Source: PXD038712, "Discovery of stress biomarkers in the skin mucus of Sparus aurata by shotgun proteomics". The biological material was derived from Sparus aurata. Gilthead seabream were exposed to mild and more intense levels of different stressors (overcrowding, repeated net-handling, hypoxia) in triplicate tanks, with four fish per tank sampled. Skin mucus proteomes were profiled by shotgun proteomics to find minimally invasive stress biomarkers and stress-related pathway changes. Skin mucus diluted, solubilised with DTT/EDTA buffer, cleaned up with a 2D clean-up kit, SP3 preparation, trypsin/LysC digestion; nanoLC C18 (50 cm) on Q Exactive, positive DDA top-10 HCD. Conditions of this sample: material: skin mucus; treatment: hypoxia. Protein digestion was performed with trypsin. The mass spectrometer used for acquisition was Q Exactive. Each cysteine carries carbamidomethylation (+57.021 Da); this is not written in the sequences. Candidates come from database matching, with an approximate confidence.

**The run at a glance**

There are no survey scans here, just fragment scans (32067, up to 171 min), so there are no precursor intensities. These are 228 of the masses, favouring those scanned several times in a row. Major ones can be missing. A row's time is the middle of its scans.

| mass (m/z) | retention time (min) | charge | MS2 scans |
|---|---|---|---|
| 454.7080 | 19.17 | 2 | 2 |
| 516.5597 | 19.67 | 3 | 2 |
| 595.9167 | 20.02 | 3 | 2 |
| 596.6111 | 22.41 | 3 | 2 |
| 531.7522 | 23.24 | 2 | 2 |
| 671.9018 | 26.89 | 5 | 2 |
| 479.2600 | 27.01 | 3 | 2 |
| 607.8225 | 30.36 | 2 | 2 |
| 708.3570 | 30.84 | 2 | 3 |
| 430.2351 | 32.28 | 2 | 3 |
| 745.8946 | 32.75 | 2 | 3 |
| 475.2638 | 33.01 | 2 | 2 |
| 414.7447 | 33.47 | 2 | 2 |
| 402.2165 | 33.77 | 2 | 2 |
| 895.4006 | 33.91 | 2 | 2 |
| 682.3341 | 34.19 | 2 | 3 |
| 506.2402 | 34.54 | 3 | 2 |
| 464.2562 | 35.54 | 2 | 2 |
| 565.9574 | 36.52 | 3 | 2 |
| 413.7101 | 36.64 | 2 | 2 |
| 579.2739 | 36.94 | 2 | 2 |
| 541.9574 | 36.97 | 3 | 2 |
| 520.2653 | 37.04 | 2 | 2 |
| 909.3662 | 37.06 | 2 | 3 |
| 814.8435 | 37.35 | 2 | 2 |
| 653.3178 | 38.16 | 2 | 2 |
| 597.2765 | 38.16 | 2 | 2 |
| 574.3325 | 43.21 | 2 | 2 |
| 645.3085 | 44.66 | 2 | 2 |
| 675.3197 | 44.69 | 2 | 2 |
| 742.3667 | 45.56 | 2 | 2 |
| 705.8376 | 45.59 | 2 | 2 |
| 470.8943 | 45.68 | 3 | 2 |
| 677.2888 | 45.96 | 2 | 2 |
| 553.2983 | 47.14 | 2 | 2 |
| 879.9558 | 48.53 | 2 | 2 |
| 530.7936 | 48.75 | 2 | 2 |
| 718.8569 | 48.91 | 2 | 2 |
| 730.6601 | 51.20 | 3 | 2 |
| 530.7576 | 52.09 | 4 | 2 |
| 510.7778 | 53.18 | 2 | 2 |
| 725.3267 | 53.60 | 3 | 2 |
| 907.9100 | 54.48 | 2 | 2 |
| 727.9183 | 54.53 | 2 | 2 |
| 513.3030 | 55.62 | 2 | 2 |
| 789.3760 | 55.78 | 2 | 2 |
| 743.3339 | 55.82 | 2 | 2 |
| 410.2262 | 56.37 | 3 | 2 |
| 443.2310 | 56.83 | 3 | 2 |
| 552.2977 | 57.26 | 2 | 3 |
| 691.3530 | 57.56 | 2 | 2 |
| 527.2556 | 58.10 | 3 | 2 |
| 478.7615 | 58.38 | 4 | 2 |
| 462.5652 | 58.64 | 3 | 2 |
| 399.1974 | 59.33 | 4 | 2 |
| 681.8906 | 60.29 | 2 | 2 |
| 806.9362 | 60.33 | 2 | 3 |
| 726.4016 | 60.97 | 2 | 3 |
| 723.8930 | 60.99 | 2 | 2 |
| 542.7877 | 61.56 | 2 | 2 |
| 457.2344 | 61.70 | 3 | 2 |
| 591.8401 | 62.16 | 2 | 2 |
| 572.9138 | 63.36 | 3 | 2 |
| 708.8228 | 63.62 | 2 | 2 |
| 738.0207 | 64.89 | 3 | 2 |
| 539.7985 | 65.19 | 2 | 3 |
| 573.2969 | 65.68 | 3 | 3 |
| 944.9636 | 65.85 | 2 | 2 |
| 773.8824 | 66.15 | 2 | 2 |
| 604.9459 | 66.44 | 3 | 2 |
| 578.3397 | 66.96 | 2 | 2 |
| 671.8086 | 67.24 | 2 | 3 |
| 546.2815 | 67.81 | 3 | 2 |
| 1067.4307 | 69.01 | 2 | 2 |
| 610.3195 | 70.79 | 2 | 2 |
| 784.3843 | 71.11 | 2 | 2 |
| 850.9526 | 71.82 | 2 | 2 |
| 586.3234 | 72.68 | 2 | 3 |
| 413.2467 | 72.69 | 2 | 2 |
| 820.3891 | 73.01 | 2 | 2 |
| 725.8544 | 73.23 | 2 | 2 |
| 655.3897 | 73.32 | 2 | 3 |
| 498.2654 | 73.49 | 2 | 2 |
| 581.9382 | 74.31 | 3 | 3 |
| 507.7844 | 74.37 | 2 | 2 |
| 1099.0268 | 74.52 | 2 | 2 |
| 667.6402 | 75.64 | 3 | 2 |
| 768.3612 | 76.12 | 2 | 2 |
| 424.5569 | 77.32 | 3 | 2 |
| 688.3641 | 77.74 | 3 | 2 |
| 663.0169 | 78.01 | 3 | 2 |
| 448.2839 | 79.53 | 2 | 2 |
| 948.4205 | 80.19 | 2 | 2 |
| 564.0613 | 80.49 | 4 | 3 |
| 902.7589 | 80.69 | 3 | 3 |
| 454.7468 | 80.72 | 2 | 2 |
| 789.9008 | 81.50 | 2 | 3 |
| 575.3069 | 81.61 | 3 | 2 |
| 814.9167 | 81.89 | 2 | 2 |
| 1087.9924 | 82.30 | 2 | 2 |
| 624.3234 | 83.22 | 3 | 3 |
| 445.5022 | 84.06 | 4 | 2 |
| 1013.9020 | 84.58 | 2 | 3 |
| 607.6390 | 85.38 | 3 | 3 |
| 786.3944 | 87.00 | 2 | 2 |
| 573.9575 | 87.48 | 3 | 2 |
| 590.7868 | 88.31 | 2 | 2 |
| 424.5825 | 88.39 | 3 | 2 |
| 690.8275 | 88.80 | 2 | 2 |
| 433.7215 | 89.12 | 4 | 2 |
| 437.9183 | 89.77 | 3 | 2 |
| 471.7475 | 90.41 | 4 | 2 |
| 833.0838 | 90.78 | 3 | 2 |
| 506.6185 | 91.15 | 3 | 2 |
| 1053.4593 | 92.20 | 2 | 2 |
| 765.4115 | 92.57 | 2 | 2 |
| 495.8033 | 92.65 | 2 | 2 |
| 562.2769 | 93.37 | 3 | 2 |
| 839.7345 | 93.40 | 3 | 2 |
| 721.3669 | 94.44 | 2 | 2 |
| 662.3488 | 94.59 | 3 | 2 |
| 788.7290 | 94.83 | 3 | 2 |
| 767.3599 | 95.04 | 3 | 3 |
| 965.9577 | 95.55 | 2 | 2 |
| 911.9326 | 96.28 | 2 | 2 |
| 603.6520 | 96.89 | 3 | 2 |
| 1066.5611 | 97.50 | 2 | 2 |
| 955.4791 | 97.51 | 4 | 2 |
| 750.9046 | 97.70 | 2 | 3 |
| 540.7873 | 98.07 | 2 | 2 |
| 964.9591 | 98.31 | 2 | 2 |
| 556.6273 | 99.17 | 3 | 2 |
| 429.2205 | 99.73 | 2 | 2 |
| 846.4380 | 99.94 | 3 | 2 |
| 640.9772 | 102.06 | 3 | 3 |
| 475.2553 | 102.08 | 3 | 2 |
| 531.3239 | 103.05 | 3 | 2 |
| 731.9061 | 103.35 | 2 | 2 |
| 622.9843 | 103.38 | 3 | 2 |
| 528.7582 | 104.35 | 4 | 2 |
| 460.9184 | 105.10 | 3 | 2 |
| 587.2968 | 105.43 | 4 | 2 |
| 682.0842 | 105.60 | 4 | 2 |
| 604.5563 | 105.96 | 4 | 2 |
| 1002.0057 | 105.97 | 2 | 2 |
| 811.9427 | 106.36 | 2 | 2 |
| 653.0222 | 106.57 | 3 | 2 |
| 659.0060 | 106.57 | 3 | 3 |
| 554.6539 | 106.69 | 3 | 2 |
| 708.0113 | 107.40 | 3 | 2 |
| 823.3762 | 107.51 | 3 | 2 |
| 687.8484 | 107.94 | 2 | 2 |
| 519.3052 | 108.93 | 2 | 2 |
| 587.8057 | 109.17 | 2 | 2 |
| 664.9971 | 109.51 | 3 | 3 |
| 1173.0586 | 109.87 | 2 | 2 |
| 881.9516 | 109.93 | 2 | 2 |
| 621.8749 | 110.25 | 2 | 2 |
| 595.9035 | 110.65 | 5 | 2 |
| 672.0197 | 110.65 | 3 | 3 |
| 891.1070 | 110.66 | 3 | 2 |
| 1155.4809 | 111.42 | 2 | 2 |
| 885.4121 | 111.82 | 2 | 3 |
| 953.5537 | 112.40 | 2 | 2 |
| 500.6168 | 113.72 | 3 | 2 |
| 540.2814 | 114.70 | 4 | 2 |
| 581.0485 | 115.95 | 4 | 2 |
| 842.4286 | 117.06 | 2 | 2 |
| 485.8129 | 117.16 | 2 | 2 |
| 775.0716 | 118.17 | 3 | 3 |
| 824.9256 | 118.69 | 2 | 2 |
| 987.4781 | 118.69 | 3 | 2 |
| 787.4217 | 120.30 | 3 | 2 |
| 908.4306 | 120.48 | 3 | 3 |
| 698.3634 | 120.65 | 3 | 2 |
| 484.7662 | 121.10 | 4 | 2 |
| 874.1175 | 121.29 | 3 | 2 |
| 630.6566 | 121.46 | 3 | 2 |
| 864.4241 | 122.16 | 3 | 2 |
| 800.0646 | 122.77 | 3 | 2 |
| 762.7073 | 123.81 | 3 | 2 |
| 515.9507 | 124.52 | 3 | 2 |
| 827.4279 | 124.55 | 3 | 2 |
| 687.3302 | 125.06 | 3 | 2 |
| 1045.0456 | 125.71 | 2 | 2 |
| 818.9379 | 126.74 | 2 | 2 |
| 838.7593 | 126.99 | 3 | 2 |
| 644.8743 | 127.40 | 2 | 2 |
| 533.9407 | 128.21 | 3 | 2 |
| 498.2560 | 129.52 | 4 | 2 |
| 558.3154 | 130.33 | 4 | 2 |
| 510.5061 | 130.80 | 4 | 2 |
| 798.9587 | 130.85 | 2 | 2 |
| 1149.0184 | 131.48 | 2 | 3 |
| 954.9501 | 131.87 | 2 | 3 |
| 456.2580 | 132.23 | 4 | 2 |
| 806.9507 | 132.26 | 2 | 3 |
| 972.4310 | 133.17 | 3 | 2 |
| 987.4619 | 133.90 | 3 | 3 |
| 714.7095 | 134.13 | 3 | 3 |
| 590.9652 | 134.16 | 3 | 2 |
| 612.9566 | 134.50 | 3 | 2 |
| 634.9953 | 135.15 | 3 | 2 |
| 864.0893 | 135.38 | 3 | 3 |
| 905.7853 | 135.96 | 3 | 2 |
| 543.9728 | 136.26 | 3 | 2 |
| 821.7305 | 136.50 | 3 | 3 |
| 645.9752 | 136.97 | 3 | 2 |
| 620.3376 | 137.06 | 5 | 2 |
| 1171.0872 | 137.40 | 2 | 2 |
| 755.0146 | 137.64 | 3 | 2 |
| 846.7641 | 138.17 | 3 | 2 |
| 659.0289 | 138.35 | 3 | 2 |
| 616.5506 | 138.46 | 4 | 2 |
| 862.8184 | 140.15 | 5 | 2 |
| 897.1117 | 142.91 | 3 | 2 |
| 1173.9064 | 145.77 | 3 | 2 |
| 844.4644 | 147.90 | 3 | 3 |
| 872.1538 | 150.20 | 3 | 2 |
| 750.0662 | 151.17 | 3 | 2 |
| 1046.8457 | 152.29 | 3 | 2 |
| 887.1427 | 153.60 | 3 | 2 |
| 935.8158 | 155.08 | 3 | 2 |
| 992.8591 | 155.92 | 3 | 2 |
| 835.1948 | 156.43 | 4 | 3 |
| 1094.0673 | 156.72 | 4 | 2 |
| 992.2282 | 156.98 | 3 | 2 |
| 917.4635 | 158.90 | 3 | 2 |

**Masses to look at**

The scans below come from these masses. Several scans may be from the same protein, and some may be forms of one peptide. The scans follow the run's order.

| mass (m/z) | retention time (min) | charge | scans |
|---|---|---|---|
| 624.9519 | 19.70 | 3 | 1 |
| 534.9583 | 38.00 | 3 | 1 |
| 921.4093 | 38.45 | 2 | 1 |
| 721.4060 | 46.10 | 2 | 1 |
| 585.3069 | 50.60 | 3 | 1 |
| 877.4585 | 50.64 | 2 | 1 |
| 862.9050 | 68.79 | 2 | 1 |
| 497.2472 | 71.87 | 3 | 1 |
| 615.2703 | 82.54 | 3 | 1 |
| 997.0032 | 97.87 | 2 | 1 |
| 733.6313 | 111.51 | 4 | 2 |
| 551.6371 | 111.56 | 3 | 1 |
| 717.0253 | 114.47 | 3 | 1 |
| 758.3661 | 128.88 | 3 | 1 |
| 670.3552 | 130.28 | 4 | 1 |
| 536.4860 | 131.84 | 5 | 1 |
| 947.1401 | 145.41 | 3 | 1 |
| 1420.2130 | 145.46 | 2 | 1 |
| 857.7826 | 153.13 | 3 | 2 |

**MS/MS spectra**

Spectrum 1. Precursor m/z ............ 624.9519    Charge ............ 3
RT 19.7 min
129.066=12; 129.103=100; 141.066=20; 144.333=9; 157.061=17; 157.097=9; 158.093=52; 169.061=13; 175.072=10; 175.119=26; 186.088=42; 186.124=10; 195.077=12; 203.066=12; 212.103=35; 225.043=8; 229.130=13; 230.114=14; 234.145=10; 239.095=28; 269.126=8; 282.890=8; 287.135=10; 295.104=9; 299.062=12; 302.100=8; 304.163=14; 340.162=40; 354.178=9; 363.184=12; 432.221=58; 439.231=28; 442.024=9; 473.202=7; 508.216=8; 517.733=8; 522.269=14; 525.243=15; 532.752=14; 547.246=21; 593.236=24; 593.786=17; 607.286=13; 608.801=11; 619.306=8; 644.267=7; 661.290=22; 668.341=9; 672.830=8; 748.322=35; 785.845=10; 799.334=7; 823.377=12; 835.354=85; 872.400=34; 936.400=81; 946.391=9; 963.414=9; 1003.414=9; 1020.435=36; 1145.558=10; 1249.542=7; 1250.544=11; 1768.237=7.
Proposed peptide: NAPNQVTQGQSSNDGAER, 0.99
Source protein: Mucin-5AC-like (LOC115574765, A0A671YMJ9)
Ion assignments: 158.093 a2 | 169.061 b2-17 | 175.119 y1 | 186.088 b2 | 287.135 y2-17 | 304.163 y2 | 340.162 internal-PNQ | 432.221 y4 | 439.231 internal-PNQV | 473.202 y9-18^2 | 508.216 b5-17 | 525.243 b5 | 547.246 y5 | 607.286 b6-17 | 644.267 y6-17 | 661.290 y6 | 668.341 internal-PNQVTQ | 748.322 y7 | 835.354 y8 | 946.391 y9-17 | 963.414 y9 | 1003.414 y10-17 | 1020.435 y10 | 1249.542 y12

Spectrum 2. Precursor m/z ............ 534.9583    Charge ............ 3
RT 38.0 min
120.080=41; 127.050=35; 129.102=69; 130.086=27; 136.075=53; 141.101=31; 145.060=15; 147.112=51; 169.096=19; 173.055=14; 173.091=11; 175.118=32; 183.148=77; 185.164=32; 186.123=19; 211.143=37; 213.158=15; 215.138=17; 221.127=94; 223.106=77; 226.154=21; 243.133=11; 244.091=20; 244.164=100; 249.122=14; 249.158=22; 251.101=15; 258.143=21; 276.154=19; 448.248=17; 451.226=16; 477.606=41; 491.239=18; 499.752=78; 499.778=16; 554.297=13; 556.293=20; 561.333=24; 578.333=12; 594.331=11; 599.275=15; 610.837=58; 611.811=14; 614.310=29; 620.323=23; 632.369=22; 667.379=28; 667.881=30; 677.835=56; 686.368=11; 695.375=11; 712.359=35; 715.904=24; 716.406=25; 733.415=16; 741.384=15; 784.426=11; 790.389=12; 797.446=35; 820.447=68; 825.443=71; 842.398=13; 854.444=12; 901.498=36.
Proposed peptide: GDPIIQHRPALEEK, 0.99
Source protein: Signal transducer and activator of transcription (STAT3, A0A671XUB0)
Ion assignments: 129.102 y1-18 | 130.086 y1-17 | 145.060 a2 | 147.112 y1 | 173.055 b2 | 258.143 y2-18 | 276.154 y2 | 477.606 y12^3 | 554.297 y9^2 | 610.837 y10^2 | 667.379 y11^2 | 667.881 y11^2+i | 686.368 y6 | 715.904 y12^2 | 716.406 y12^2+i | 825.443 y7-17

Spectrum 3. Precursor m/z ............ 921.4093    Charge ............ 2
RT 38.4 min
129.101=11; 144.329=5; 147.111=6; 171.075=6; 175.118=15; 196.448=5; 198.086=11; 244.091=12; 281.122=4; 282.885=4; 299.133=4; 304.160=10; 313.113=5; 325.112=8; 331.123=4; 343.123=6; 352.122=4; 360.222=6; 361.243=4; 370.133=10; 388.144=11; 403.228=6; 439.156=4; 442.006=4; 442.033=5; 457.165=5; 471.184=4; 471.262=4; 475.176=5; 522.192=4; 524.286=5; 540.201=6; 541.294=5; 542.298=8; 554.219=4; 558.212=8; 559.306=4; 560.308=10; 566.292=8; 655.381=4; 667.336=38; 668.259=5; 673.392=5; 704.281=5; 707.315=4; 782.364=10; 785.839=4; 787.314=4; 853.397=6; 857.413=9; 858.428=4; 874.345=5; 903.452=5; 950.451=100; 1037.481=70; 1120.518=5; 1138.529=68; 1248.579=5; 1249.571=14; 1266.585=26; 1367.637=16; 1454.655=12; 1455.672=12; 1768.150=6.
Proposed peptide: GSAGDSTQTSPADTYVER, 0.98
Source protein: Mucin-5AC-like (LOC115574765, A0A671YMJ9)
Ion assignments: 175.118 y1 | 198.086 b3-18 | 244.091 internal-AGD | 304.160 y2 | 331.123 internal-SAGD | 370.133 b5-18 | 388.144 b5 | 403.228 y3 | 457.165 b6-18 | 475.176 b6 | 558.212 b7-18 | 566.292 y4 | 667.336 y5 | 704.281 b8 | 782.364 y6 | 787.314 b9-18 | 853.397 y7 | 874.345 b10-18 | 950.451 y8 | 1037.481 y9 | 1120.518 y10-18 | 1138.529 y10 | 1248.579 y11-18 | 1249.571 y11-17 | 1266.585 y11 | 1367.637 y12 | 1454.655 y13

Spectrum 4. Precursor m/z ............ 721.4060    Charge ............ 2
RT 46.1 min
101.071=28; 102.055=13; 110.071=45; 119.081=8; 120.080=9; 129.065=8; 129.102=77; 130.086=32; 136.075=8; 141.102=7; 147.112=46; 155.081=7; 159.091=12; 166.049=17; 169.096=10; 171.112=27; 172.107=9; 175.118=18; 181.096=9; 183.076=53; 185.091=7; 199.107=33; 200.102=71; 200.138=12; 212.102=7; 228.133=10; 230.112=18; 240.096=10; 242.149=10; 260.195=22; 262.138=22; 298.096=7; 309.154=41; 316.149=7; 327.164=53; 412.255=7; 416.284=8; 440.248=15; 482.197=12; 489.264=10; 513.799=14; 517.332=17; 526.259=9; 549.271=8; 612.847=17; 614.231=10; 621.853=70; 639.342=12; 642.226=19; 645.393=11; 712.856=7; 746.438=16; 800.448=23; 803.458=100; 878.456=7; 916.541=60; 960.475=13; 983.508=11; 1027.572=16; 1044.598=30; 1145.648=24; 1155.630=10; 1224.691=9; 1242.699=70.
Proposed peptide: AQPTQLGTQTGVIK, 0.99
Source protein: Mucin-5AC-like (LOC115574765, A0A671YMJ9)
Ion assignments: 101.071 Q immonium | 129.102 y1-18 | 130.086 y1-17 | 147.112 y1 | 171.112 internal-LG | 172.107 a2 | 181.096 internal-PT-18 | 183.076 b2-17 | 199.107 internal-PT | 200.102 b2 | 212.102 internal-TQ-18 | 230.112 internal-TQ | 242.149 internal-QL | 260.195 y2 | 309.154 internal-QPT-18 | 327.164 internal-QPT | 416.284 y4 | 440.248 internal-PTQL | 513.799 y10-18^2 | 517.332 y5 | 526.259 b5 | 612.847 y12-18^2 | 621.853 y12^2 | 639.342 b6 | 645.393 y6 | 746.438 y7 | 803.458 y8 | 916.541 y9 | 1027.572 y10-17 | 1044.598 y10 | 1145.648 y11 | 1224.691 y12-18 | 1242.699 y12

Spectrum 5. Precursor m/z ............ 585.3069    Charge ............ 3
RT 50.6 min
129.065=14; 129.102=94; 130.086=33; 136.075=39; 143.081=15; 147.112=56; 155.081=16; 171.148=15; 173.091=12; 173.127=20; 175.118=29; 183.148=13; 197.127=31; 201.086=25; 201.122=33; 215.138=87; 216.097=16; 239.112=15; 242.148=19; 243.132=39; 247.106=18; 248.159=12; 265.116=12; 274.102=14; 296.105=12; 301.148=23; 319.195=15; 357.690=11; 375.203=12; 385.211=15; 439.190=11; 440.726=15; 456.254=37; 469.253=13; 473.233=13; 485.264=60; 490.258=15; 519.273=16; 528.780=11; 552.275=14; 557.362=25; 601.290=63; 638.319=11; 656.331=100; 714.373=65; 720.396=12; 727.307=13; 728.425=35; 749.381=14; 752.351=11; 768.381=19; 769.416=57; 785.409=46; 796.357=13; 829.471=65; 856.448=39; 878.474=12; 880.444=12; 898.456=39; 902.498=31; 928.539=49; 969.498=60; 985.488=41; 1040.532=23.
Proposed peptide: KSQEQLAAELAEHTAK, 0.99
Source protein: Ezrin b (EZR, A0A671VIE1)
Ion assignments: 129.102 y1-18 | 130.086 y1-17 | 143.081 internal-AA | 147.112 y1 | 155.081 internal-TA-18 | 173.091 internal-TA | 201.086 internal-AE | 201.122 y2-17 | 216.097 internal-SQ | 239.112 internal-HT | 242.148 internal-QL | 301.148 b5^2 | 319.195 y3 | 357.690 b6^2 | 385.211 y7^2 | 439.190 internal-AEHT | 440.726 y8-18^2 | 456.254 y4 | 473.233 b4 | 601.290 b5 | 638.319 y6-18 | 656.331 y6 | 714.373 b6 | 768.381 b7-17 | 769.416 y7 | 785.409 b7 | 856.448 b8 | 880.444 y8-18 | 898.456 y8 | 969.498 y9 | 985.488 b9 | 1040.532 y10
Probable second peptide in the scan: EIVTGNPTVIK (2+, m/z 585.84): 243.132 b2 | 557.362 y5 | 728.425 y7 | 829.471 y8 | 928.539 y9

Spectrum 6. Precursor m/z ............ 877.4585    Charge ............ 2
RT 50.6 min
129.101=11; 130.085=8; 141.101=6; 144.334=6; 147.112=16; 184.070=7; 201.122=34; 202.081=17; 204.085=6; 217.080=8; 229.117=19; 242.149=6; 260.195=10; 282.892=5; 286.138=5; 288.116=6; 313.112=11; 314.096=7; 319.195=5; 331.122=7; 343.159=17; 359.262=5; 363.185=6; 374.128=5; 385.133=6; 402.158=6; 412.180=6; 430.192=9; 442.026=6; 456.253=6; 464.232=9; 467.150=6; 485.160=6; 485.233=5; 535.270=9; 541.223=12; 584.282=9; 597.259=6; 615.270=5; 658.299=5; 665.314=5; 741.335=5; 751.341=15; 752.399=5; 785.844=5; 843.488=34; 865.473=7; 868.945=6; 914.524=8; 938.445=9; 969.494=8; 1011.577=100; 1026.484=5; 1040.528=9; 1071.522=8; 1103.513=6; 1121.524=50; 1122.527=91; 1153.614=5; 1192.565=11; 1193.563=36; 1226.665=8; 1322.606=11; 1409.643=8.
Same neutral mass as scan 5, in a different charge state and at about the same time. Shared peaks include scan 5's y1, y3, y4, y9 and y10.
Proposed peptide: KSQEQLAAELAEHTAK, 0.90
Source protein: Ezrin b (EZR, A0A671VIE1)
Ion assignments: 129.101 y1-18 | 130.085 y1-17 | 147.112 y1 | 201.122 y2-17 | 319.195 y3 | 456.253 y4 | 868.945 p-17^2 | 969.494 y9 | 1040.528 y10 | 1153.614 y11
Probable second peptide in the scan: DLNSEAPSSVSEATSEK (2+, m/z 875.90): 229.117 b2 | 343.159 b3 | 363.185 y3 | 430.192 b4 | 464.232 y4 | 535.270 y5 | 751.341 y7 | 1121.524 y11 | 1192.565 y12

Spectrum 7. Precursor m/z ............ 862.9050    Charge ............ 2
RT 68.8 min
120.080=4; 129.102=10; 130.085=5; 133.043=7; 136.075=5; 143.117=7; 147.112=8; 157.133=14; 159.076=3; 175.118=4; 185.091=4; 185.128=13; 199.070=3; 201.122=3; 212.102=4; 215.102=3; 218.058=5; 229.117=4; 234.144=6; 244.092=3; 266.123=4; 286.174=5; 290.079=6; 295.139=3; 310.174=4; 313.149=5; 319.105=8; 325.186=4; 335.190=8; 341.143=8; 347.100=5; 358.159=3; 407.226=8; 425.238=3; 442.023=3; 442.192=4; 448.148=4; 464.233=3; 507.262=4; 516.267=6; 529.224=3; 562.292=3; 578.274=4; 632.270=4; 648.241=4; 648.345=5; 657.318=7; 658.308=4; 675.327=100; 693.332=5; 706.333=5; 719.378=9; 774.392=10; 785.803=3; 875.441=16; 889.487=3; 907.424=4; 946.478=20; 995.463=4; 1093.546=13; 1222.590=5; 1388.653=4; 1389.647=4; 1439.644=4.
Proposed peptide: ALTGCEFATVPNETSK, 0.90
Source protein: Mucin-5AC-like (LOC115574765, A0A671YMJ9)
Ion assignments: 120.080 F immonium | 129.102 y1-18 | 130.085 y1-17 | 133.043 C(cam) immonium | 147.112 y1 | 157.133 a2 | 159.076 internal-TG | 185.128 b2 | 201.122 internal-TV | 212.102 internal-PN | 218.058 internal-GC | 234.144 y2 | 244.092 internal-NE | 286.174 b3 | 290.079 internal-CE | 319.105 internal-TGC | 325.186 b4-18 | 335.190 y3 | 341.143 internal-PNE | 347.100 internal-GCE | 442.192 internal-PNET | 448.148 internal-TGCE | 464.233 y4 | 529.224 internal-PNETS | 578.274 y5 | 632.270 b6 | 657.318 y6-18 | 675.327 y6 | 774.392 y7 | 875.441 y8 | 946.478 y9 | 1093.546 y10 | 1222.590 y11 | 1439.644 y13

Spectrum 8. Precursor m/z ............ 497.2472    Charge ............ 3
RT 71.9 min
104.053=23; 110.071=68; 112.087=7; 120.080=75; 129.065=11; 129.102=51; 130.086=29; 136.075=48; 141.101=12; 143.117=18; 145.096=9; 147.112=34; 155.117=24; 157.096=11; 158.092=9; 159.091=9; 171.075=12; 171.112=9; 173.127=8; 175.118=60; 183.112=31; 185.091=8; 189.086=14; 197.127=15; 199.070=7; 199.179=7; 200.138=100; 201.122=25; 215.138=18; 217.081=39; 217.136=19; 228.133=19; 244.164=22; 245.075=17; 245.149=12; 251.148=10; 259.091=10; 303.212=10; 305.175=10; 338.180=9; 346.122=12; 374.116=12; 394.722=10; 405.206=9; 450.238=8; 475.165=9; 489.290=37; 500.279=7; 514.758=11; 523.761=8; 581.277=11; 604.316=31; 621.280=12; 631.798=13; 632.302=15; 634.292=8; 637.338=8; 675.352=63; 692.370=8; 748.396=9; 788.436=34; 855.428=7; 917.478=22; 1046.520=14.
Proposed peptide: NLTDEELADWKR, 0.99
Source protein: Signal transducer and activator of transcription (STAT3, A0A671XUB0)
Ion assignments: 112.087 R-17 immonium | 158.092 y1-17 | 159.091 W immonium | 175.118 y1 | 200.138 a2 | 228.133 b2 | 245.149 y3^2 | 303.212 y2 | 338.180 y5^2 | 346.122 internal-TDE | 374.116 internal-DEE | 394.722 y6^2 | 450.238 y7-18^2 | 475.165 internal-TDEE | 489.290 y3 | 514.758 y8-18^2 | 523.761 y8^2 | 581.277 y9^2 | 604.316 y4 | 631.798 y10^2 | 632.302 y10^2+i | 675.352 y5 | 788.436 y6 | 917.478 y7 | 1046.520 y8

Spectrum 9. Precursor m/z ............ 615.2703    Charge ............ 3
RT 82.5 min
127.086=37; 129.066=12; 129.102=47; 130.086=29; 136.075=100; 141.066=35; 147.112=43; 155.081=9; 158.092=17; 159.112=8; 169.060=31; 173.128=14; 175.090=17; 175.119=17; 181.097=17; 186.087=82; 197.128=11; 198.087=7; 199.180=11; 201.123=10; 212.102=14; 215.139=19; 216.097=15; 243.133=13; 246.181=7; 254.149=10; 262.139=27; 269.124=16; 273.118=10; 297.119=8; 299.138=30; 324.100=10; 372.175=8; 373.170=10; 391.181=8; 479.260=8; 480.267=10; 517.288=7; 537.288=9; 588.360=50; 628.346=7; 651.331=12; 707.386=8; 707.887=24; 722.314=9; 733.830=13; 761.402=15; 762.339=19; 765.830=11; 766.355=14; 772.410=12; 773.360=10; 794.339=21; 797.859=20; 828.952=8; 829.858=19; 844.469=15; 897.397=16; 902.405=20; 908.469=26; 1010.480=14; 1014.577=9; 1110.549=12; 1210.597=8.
Proposed peptide: ANAGSLNMRDM(ox)FEEDK, 0.45 or ANAGSLNM(ox)RDMFEEDK, 0.45
The site of the modification is ambiguous.
Source protein: Glucose-6-phosphate isomerase (GPI, A0A671TGH4)
Ion assignments, assuming the first: 129.102 y1-18 | 130.086 y1-17 | 147.112 y1 | 158.092 a2 | 169.060 b2-17 | 186.087 b2 | 198.087 internal-AGS-18 | 216.097 internal-AGS | 262.139 y2 | 297.119 b4-17 | 373.170 y3-18 | 391.181 y3 | 722.314 y11^2 | 733.830 y12-64^2 | 762.339 y13-64^2 | 765.830 y12^2 | 794.339 y13^2 | 797.859 y14-64^2 | 829.858 y14^2

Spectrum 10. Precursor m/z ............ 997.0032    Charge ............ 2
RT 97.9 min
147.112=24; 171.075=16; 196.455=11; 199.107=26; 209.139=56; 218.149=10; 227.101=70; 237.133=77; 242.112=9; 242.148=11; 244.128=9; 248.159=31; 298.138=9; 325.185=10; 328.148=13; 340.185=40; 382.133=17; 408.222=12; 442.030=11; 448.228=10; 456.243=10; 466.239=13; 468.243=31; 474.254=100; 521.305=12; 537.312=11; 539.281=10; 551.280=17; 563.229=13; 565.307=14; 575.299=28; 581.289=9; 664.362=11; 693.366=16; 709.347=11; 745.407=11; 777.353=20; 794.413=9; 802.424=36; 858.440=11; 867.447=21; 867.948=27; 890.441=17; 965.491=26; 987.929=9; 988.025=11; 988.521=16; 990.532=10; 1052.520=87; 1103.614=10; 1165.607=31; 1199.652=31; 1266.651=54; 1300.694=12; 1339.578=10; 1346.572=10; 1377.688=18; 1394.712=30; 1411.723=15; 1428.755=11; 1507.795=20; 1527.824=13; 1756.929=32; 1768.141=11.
Proposed peptide: TSAPELQTISYGGLTPETK, 0.90
Source protein: Mucin-5AC-like (LOC115574765, A0A671YMJ9)
Ion assignments: 147.112 y1 | 171.075 b2-18 | 199.107 internal-TP | 227.101 internal-PE | 242.112 b3-18 | 242.148 internal-LQ | 248.159 y2 | 298.138 internal-APE | 328.148 internal-TPE | 340.185 internal-PEL | 456.243 y4-18 | 468.243 internal-PELQ | 474.254 y4 | 575.299 y5 | 581.289 b6-18 | 709.347 b7-18 | 745.407 y7 | 802.424 y8 | 858.440 y16-18^2 | 867.447 y16^2 | 867.948 y16^2+i | 965.491 y9 | 1052.520 y10 | 1165.607 y11 | 1266.651 y12 | 1377.688 y13-17 | 1394.712 y13 | 1507.795 y14

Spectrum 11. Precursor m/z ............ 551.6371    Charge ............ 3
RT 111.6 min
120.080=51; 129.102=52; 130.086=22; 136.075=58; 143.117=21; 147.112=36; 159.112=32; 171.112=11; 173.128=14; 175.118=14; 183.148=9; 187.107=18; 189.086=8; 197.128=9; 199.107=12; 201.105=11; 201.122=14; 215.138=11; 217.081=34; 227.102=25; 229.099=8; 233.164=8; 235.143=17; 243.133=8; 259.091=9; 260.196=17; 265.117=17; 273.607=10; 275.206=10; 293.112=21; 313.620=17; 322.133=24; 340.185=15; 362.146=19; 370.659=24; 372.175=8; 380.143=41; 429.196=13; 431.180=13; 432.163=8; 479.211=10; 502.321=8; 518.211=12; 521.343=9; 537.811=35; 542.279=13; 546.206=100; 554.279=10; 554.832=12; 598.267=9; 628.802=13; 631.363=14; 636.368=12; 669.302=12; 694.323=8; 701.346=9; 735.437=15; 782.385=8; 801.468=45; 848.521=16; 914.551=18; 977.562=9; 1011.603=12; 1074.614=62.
Proposed peptide: VSEYVPEIVDFVKK as its M+1 isotope, 0.99
Source protein: Cysteine--tRNA ligase, cytoplasmic (CARS1, A0A671X7Q2)
Ion assignments: 120.080 F immonium | 129.102 y1-18 | 130.086 y1-17 | 136.075 Y immonium | 147.112 y1 | 159.112 a2 | 187.107 b2 | 275.206 y2 | 340.185 internal-PEI | 380.143 internal-SEY | 479.211 b4 | 521.343 y4 | 537.811 y9^2 | 554.279 internal-PEIVD | 636.368 y5 | 701.346 internal-PEIVDF | 735.437 y6 | 848.521 y7 | 977.562 y8 | 1074.614 y9

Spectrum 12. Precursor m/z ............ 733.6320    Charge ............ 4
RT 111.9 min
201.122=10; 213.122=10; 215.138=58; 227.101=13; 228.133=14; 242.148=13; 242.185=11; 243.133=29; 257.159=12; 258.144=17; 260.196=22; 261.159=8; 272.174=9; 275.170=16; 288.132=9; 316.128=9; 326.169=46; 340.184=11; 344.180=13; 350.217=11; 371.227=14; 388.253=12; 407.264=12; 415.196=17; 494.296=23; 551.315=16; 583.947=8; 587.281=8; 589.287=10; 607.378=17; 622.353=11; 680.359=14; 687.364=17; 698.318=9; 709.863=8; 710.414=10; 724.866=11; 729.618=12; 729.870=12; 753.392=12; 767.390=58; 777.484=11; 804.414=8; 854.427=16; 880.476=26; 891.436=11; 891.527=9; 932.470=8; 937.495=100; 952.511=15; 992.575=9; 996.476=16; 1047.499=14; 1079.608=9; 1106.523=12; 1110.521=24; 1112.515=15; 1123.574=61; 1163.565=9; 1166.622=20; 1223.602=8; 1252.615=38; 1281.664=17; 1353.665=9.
Proposed peptide: KIEPELKDDSAVTSHDSSTNGLISFLK, 0.99
Source protein: Glucose-6-phosphate isomerase (GPI, A0A671TGH4)
Ion assignments: 242.185 b2 | 258.144 internal-SAV | 260.196 y2 | 340.184 internal-IEP | 371.227 b3 | 407.264 y3 | 494.296 y4 | 589.287 b16^3 | 607.378 y5 | 709.863 y13^2 | 710.414 b6 | 777.484 y7 | 854.427 y24^3 | 891.436 b25^3 | 891.527 y8 | 932.470 y18^2 | 992.575 y9 | 1047.499 y20^2 | 1079.608 y10 | 1106.523 b21^2 | 1166.622 y11 | 1223.602 y23-18^2 | 1281.664 y12

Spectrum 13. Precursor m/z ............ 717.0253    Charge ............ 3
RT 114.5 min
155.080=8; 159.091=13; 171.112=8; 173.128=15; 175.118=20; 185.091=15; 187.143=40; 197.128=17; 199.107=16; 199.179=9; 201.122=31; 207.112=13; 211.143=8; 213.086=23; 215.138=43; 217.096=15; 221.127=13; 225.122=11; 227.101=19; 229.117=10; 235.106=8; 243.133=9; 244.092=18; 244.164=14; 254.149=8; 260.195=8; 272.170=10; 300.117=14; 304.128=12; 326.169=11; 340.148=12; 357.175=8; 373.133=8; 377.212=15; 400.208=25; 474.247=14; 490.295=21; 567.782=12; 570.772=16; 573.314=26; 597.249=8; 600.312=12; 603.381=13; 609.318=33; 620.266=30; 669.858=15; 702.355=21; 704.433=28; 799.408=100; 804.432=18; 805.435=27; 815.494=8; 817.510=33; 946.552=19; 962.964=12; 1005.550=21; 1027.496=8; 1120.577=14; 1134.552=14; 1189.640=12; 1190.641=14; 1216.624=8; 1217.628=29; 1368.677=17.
Proposed peptide: FSSPFSKPEETLPEVAMPR, 0.90
Source protein: Mucin-5AC-like (LOC115574765, A0A671YMJ9)
Ion assignments: 175.118 y1 | 207.112 a2 | 217.096 b2-18 | 235.106 b2 | 272.170 y2 | 304.128 b3-18 | 326.169 internal-PEV | 400.208 y7^2 | 474.247 y4 | 573.314 y5 | 702.355 y6 | 799.408 y7 | 1368.677 y12

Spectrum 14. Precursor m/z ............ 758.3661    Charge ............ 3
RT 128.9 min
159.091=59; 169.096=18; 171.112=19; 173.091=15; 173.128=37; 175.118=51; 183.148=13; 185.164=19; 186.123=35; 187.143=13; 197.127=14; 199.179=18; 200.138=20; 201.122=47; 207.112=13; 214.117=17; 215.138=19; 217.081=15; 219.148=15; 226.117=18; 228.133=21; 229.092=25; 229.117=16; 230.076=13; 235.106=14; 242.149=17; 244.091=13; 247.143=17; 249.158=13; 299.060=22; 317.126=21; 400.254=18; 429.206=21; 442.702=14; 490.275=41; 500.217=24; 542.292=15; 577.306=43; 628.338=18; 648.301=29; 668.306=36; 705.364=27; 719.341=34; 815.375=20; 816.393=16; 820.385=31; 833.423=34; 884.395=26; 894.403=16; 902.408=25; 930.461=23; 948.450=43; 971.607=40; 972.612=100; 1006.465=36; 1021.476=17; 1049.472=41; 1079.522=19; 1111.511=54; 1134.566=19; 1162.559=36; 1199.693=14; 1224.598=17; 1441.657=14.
Proposed peptide: NRDNPAFSFLYDQQSPAFR, 0.99
Source protein: SURP and G-patch domain containing 1 (SUGP1, A0A671WWN5)
Ion assignments: 175.118 y1 | 442.702 b8-18^2 | 490.275 y4 | 500.217 b4 | 577.306 y5 | 668.306 b6 | 705.364 y6 | 815.375 b7 | 816.393 y7-17 | 833.423 y7 | 884.395 b8-18 | 902.408 b8 | 948.450 y8 | 1021.476 a9 | 1049.472 b9 | 1111.511 y9 | 1134.566 a10 | 1162.559 b10 | 1224.598 y10 | 1441.657 y12-17

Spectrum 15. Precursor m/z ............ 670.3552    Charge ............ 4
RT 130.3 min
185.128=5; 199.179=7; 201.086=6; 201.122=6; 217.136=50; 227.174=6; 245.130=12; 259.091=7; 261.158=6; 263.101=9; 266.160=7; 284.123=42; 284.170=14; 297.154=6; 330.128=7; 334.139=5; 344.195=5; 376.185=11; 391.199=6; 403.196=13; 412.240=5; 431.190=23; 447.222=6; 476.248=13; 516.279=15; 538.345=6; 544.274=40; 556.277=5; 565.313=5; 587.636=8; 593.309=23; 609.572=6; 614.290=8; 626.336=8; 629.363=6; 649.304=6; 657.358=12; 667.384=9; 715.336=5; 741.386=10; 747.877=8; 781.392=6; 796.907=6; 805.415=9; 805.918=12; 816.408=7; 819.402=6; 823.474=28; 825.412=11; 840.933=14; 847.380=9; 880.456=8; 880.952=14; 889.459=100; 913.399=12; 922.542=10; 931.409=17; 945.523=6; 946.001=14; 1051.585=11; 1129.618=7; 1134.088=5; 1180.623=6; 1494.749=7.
Proposed peptide: MIPADFLIPAQSQHPIRDNLHHK, 0.90
Source protein: Glucose-6-phosphate isomerase (GPI, A0A671TGH4)
Ion assignments: 217.136 a2 | 245.130 b2 | 266.160 y2-18 | 284.123 internal-PAD | 284.170 y2 | 297.154 internal-PAQ | 334.139 internal-ADF | 376.185 internal-DFL | 431.190 internal-PADF | 447.222 internal-ADFL | 544.274 internal-PADFL | 565.313 y9^2 | 593.309 y15^3 | 649.304 internal-PAQSQH | 657.358 internal-PADFLI | 741.386 y12^2 | 796.907 y13-17^2 | 805.415 y13^2 | 805.918 y13^2+i | 840.933 y14^2 | 880.456 b16^2 | 880.952 y15-17^2 | 889.459 y15^2 | 946.001 y16^2 | 1129.618 y9

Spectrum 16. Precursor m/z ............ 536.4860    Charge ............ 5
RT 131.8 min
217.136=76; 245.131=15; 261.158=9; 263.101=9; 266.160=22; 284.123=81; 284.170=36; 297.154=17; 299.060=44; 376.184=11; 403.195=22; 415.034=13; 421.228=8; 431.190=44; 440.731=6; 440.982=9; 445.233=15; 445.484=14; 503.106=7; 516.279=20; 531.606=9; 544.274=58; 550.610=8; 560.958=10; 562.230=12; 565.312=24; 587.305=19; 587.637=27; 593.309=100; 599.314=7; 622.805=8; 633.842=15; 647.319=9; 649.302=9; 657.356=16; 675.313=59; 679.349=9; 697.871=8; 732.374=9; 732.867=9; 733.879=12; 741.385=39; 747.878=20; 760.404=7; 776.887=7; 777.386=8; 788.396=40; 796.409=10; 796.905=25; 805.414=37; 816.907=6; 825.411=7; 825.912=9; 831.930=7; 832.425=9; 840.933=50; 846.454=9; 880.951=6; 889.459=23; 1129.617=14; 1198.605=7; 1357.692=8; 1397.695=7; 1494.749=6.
Same neutral mass as scan 15, at another charge, but 2 min later. The peaks in common include that scan's y2, y9, y9^2, y12^2, y13^2, y14^2, y15^2 and y15^3.
Proposed peptide: MIPADFLIPAQSQHPIRDNLHHK, 0.99
Source protein: Glucose-6-phosphate isomerase (GPI, A0A671TGH4)
Ion assignments: 217.136 a2 | 245.131 b2 | 261.158 internal-FL | 263.101 internal-DF | 266.160 y2-18 | 284.123 internal-PAD | 284.170 y2 | 297.154 internal-PAQ | 376.184 internal-DFL | 421.228 y3 | 431.190 internal-PADF | 544.274 internal-PADFL | 560.958 y14^3 | 565.312 y9^2 | 593.309 y15^3 | 633.842 y10^2 | 647.319 a6 | 649.302 internal-PAQSQH | 657.356 internal-PADFLI | 675.313 b6 | 697.871 y11^2 | 732.374 y12-18^2 | 732.867 y12-17^2 | 741.385 y12^2 | 760.404 a7 | 788.396 b7 | 796.409 y13-18^2 | 796.905 y13-17^2 | 805.414 y13^2 | 831.930 y14-18^2 | 832.425 y14-17^2 | 840.933 y14^2 | 880.951 y15-17^2 | 889.459 y15^2 | 1129.617 y9

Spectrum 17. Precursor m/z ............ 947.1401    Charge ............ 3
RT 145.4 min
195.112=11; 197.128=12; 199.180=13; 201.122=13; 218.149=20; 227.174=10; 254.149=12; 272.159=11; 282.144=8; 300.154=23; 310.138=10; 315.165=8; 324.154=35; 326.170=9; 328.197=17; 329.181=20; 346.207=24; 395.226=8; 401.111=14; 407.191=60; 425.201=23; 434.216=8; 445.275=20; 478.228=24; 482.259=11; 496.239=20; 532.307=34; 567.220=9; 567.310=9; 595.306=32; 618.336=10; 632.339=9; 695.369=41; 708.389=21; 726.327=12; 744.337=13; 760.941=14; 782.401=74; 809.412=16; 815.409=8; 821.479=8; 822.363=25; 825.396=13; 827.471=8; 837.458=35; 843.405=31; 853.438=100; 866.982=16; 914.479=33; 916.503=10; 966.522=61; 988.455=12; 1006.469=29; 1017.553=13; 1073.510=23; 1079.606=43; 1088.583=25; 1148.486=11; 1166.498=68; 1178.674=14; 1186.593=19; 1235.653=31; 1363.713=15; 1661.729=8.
Proposed peptide: EGILSDEVYCPPETAVLLASYSVQAK, 0.99
Source protein: Ezrin b (EZR, A0A671VIE1)
Ion assignments: 195.112 internal-PP | 199.180 internal-IL-28 | 201.122 y2-17 | 218.149 y2 | 227.174 internal-IL | 272.159 a3 | 282.144 b3-18 | 300.154 b3 | 315.165 internal-SVQ | 324.154 internal-PPE | 328.197 y3-18 | 329.181 y3-17 | 346.207 y3 | 395.226 b4-18 | 425.201 internal-PPET | 445.275 y4 | 478.228 internal-YSVQ | 482.259 b5-18 | 496.239 internal-PPETA | 532.307 y5 | 595.306 internal-PPETAV | 695.369 y6 | 726.327 b7-18 | 744.337 b7 | 782.401 y7 | 815.409 a8 | 825.396 b8-18 | 837.458 y16^2 | 843.405 b8 | 853.438 y8 | 966.522 y9 | 988.455 b9-18 | 1006.469 b9 | 1079.606 y10 | 1148.486 b10-18 | 1166.498 b10 | 1178.674 y11 | 1661.729 b15

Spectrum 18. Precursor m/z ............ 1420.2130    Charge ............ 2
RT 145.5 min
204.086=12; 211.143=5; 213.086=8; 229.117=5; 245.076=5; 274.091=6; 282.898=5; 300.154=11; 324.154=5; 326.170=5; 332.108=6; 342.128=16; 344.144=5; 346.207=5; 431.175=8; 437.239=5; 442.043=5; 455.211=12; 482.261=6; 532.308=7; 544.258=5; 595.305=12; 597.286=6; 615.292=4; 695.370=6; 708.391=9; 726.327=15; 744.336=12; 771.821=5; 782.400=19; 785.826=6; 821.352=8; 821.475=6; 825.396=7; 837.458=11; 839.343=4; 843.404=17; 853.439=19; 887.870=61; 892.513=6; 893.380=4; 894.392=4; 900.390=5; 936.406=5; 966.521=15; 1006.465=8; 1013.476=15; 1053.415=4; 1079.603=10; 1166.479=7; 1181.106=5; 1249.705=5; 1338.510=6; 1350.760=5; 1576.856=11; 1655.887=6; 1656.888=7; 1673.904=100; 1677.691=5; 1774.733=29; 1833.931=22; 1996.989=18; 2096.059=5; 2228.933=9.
The same neutral mass as scan 17, at another charge and at about the same time. The peaks in common include that scan's y3, y5, y6, y7, y8, y9, y10 and y16^2.
Proposed peptide: EGILSDEVYCPPETAVLLASYSVQAK, 0.99
Source protein: Ezrin b (EZR, A0A671VIE1)
Ion assignments: 229.117 internal-EV | 245.076 internal-DE | 300.154 b3 | 324.154 internal-PPE | 332.108 internal-SDE | 344.144 internal-DEV | 346.207 y3 | 431.175 internal-SDEV | 482.261 b5-18 | 532.308 y5 | 595.305 internal-PPETAV | 597.286 b6-18 | 615.292 b6 | 695.370 y6 | 726.327 b7-18 | 744.336 b7 | 782.400 y7 | 825.396 b8-18 | 837.458 y16^2 | 843.404 b8 | 853.439 y8 | 966.521 y9 | 1006.465 b9 | 1079.603 y10 | 1249.705 y12 | 1350.760 y13 | 1576.856 y15 | 1655.887 y16-18 | 1656.888 y16-17 | 1673.904 y16 | 1833.931 y17 | 1996.989 y18 | 2096.059 y19

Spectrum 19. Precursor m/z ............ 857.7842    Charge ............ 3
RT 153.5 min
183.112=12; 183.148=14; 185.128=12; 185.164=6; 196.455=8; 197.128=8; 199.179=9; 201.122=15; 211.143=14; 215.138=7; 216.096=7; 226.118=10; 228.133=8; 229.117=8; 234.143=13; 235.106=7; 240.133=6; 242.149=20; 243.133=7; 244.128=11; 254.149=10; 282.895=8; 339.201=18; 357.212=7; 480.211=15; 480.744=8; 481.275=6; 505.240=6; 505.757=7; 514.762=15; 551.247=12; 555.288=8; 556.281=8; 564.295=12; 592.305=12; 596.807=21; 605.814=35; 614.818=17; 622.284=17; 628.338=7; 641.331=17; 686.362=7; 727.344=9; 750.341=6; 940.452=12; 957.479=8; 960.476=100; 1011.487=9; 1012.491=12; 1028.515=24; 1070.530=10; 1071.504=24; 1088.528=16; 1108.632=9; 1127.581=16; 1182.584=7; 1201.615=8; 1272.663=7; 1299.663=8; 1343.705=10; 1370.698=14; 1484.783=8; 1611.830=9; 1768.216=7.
Proposed peptide: QMLERLDAAVTAALQPLQAAMDSK, 0.99
Source protein: Cysteine--tRNA ligase, cytoplasmic (CARS1, A0A671X7Q2)
Ion assignments: 183.112 internal-VT-18 | 183.148 internal-PL-28 | 185.128 internal-AL | 201.122 internal-VT | 211.143 internal-PL | 215.138 internal-LE-28 | 226.118 internal-QP | 229.117 internal-LD | 234.143 y2 | 242.149 internal-LQ | 243.133 internal-LE | 244.128 internal-TAA | 339.201 internal-LQP | 357.212 internal-TAAL | 480.211 y4 | 480.744 y9^2 | 481.275 internal-PLQAA | 505.757 b9-18^2 | 514.762 b9^2 | 551.247 y5 | 555.288 b10-18^2 | 564.295 b10^2 | 592.305 y11-18^2 | 605.814 b11-18^2 | 614.818 b11^2 | 622.284 y6 | 641.331 b12-18^2 | 750.341 y7 | 940.452 b8-17 | 957.479 b8 | 960.476 y9 | 1011.487 b9-17 | 1028.515 b9 | 1070.530 y10-18 | 1071.504 y10-17 | 1088.528 y10 | 1127.581 b10 | 1201.615 y11 | 1272.663 y12 | 1299.663 b12 | 1343.705 y13 | 1370.698 b13 | 1611.830 b15

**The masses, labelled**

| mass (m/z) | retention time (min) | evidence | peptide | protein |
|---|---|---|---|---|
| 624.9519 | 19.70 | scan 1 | NAPNQVTQGQSSNDGAER | Mucin-5AC-like (A0A671YMJ9) |
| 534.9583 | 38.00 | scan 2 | GDPIIQHRPALEEK | STAT3 |
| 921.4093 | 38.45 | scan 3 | GSAGDSTQTSPADTYVER | Mucin-5AC-like (A0A671YMJ9) |
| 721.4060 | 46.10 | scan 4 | AQPTQLGTQTGVIK | Mucin-5AC-like (A0A671YMJ9) |
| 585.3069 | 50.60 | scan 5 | KSQEQLAAELAEHTAK | EZR |
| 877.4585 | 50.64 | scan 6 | KSQEQLAAELAEHTAK | EZR |
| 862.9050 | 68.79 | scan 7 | ALTGCEFATVPNETSK | Mucin-5AC-like (A0A671YMJ9) |
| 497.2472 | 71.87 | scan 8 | NLTDEELADWKR | STAT3 |
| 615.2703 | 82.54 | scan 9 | ANAGSLNMRDM(ox)FEEDK (site uncertain) | GPI |
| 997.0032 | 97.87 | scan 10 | TSAPELQTISYGGLTPETK | Mucin-5AC-like (A0A671YMJ9) |
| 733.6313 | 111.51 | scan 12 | KIEPELKDDSAVTSHDSSTNGLISFLK | GPI |
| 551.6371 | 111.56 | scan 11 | VSEYVPEIVDFVKK as its M+1 isotope | CARS1 |
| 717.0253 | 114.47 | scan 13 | FSSPFSKPEETLPEVAMPR | Mucin-5AC-like (A0A671YMJ9) |
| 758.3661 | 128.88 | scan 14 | NRDNPAFSFLYDQQSPAFR | SUGP1 |
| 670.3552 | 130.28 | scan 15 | MIPADFLIPAQSQHPIRDNLHHK | GPI |
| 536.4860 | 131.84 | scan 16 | MIPADFLIPAQSQHPIRDNLHHK | GPI |
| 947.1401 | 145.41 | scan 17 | EGILSDEVYCPPETAVLLASYSVQAK | EZR |
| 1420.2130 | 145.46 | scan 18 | EGILSDEVYCPPETAVLLASYSVQAK | EZR |
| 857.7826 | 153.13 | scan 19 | QMLERLDAAVTAALQPLQAAMDSK | CARS1 |

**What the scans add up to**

- Scans 1, 3, 4, 7, 10 and 13: 6 peptides of Mucin-5AC-like (LOC115574765, A0A671YMJ9). These scans cover residues 439-457, 478-491, 871-886, 896-914, 942-959 and 1235-1252 of its 1507 residues.
- Scans 2 and 8: 2 peptides of Signal transducer and activator of transcription (STAT3, A0A671XUB0). These scans cover residues 235-246 and 296-309 of its 784 residues.
- Scans 5, 6, 17 and 18: 2 peptides of Ezrin b (EZR, A0A671VIE1). These scans cover residues 181-206 and 485-500 of its 658 residues.
- Scans 9, 12, 15 and 16: 3 peptides of Glucose-6-phosphate isomerase (GPI, A0A671TGH4). These scans cover residues 18-33, 404-426 and 527-553 of its 557 residues.
- Scans 11 and 19: 2 peptides of Cysteine--tRNA ligase, cytoplasmic (CARS1, A0A671X7Q2). These scans cover residues 237-260 and 328-341 of its 832 residues.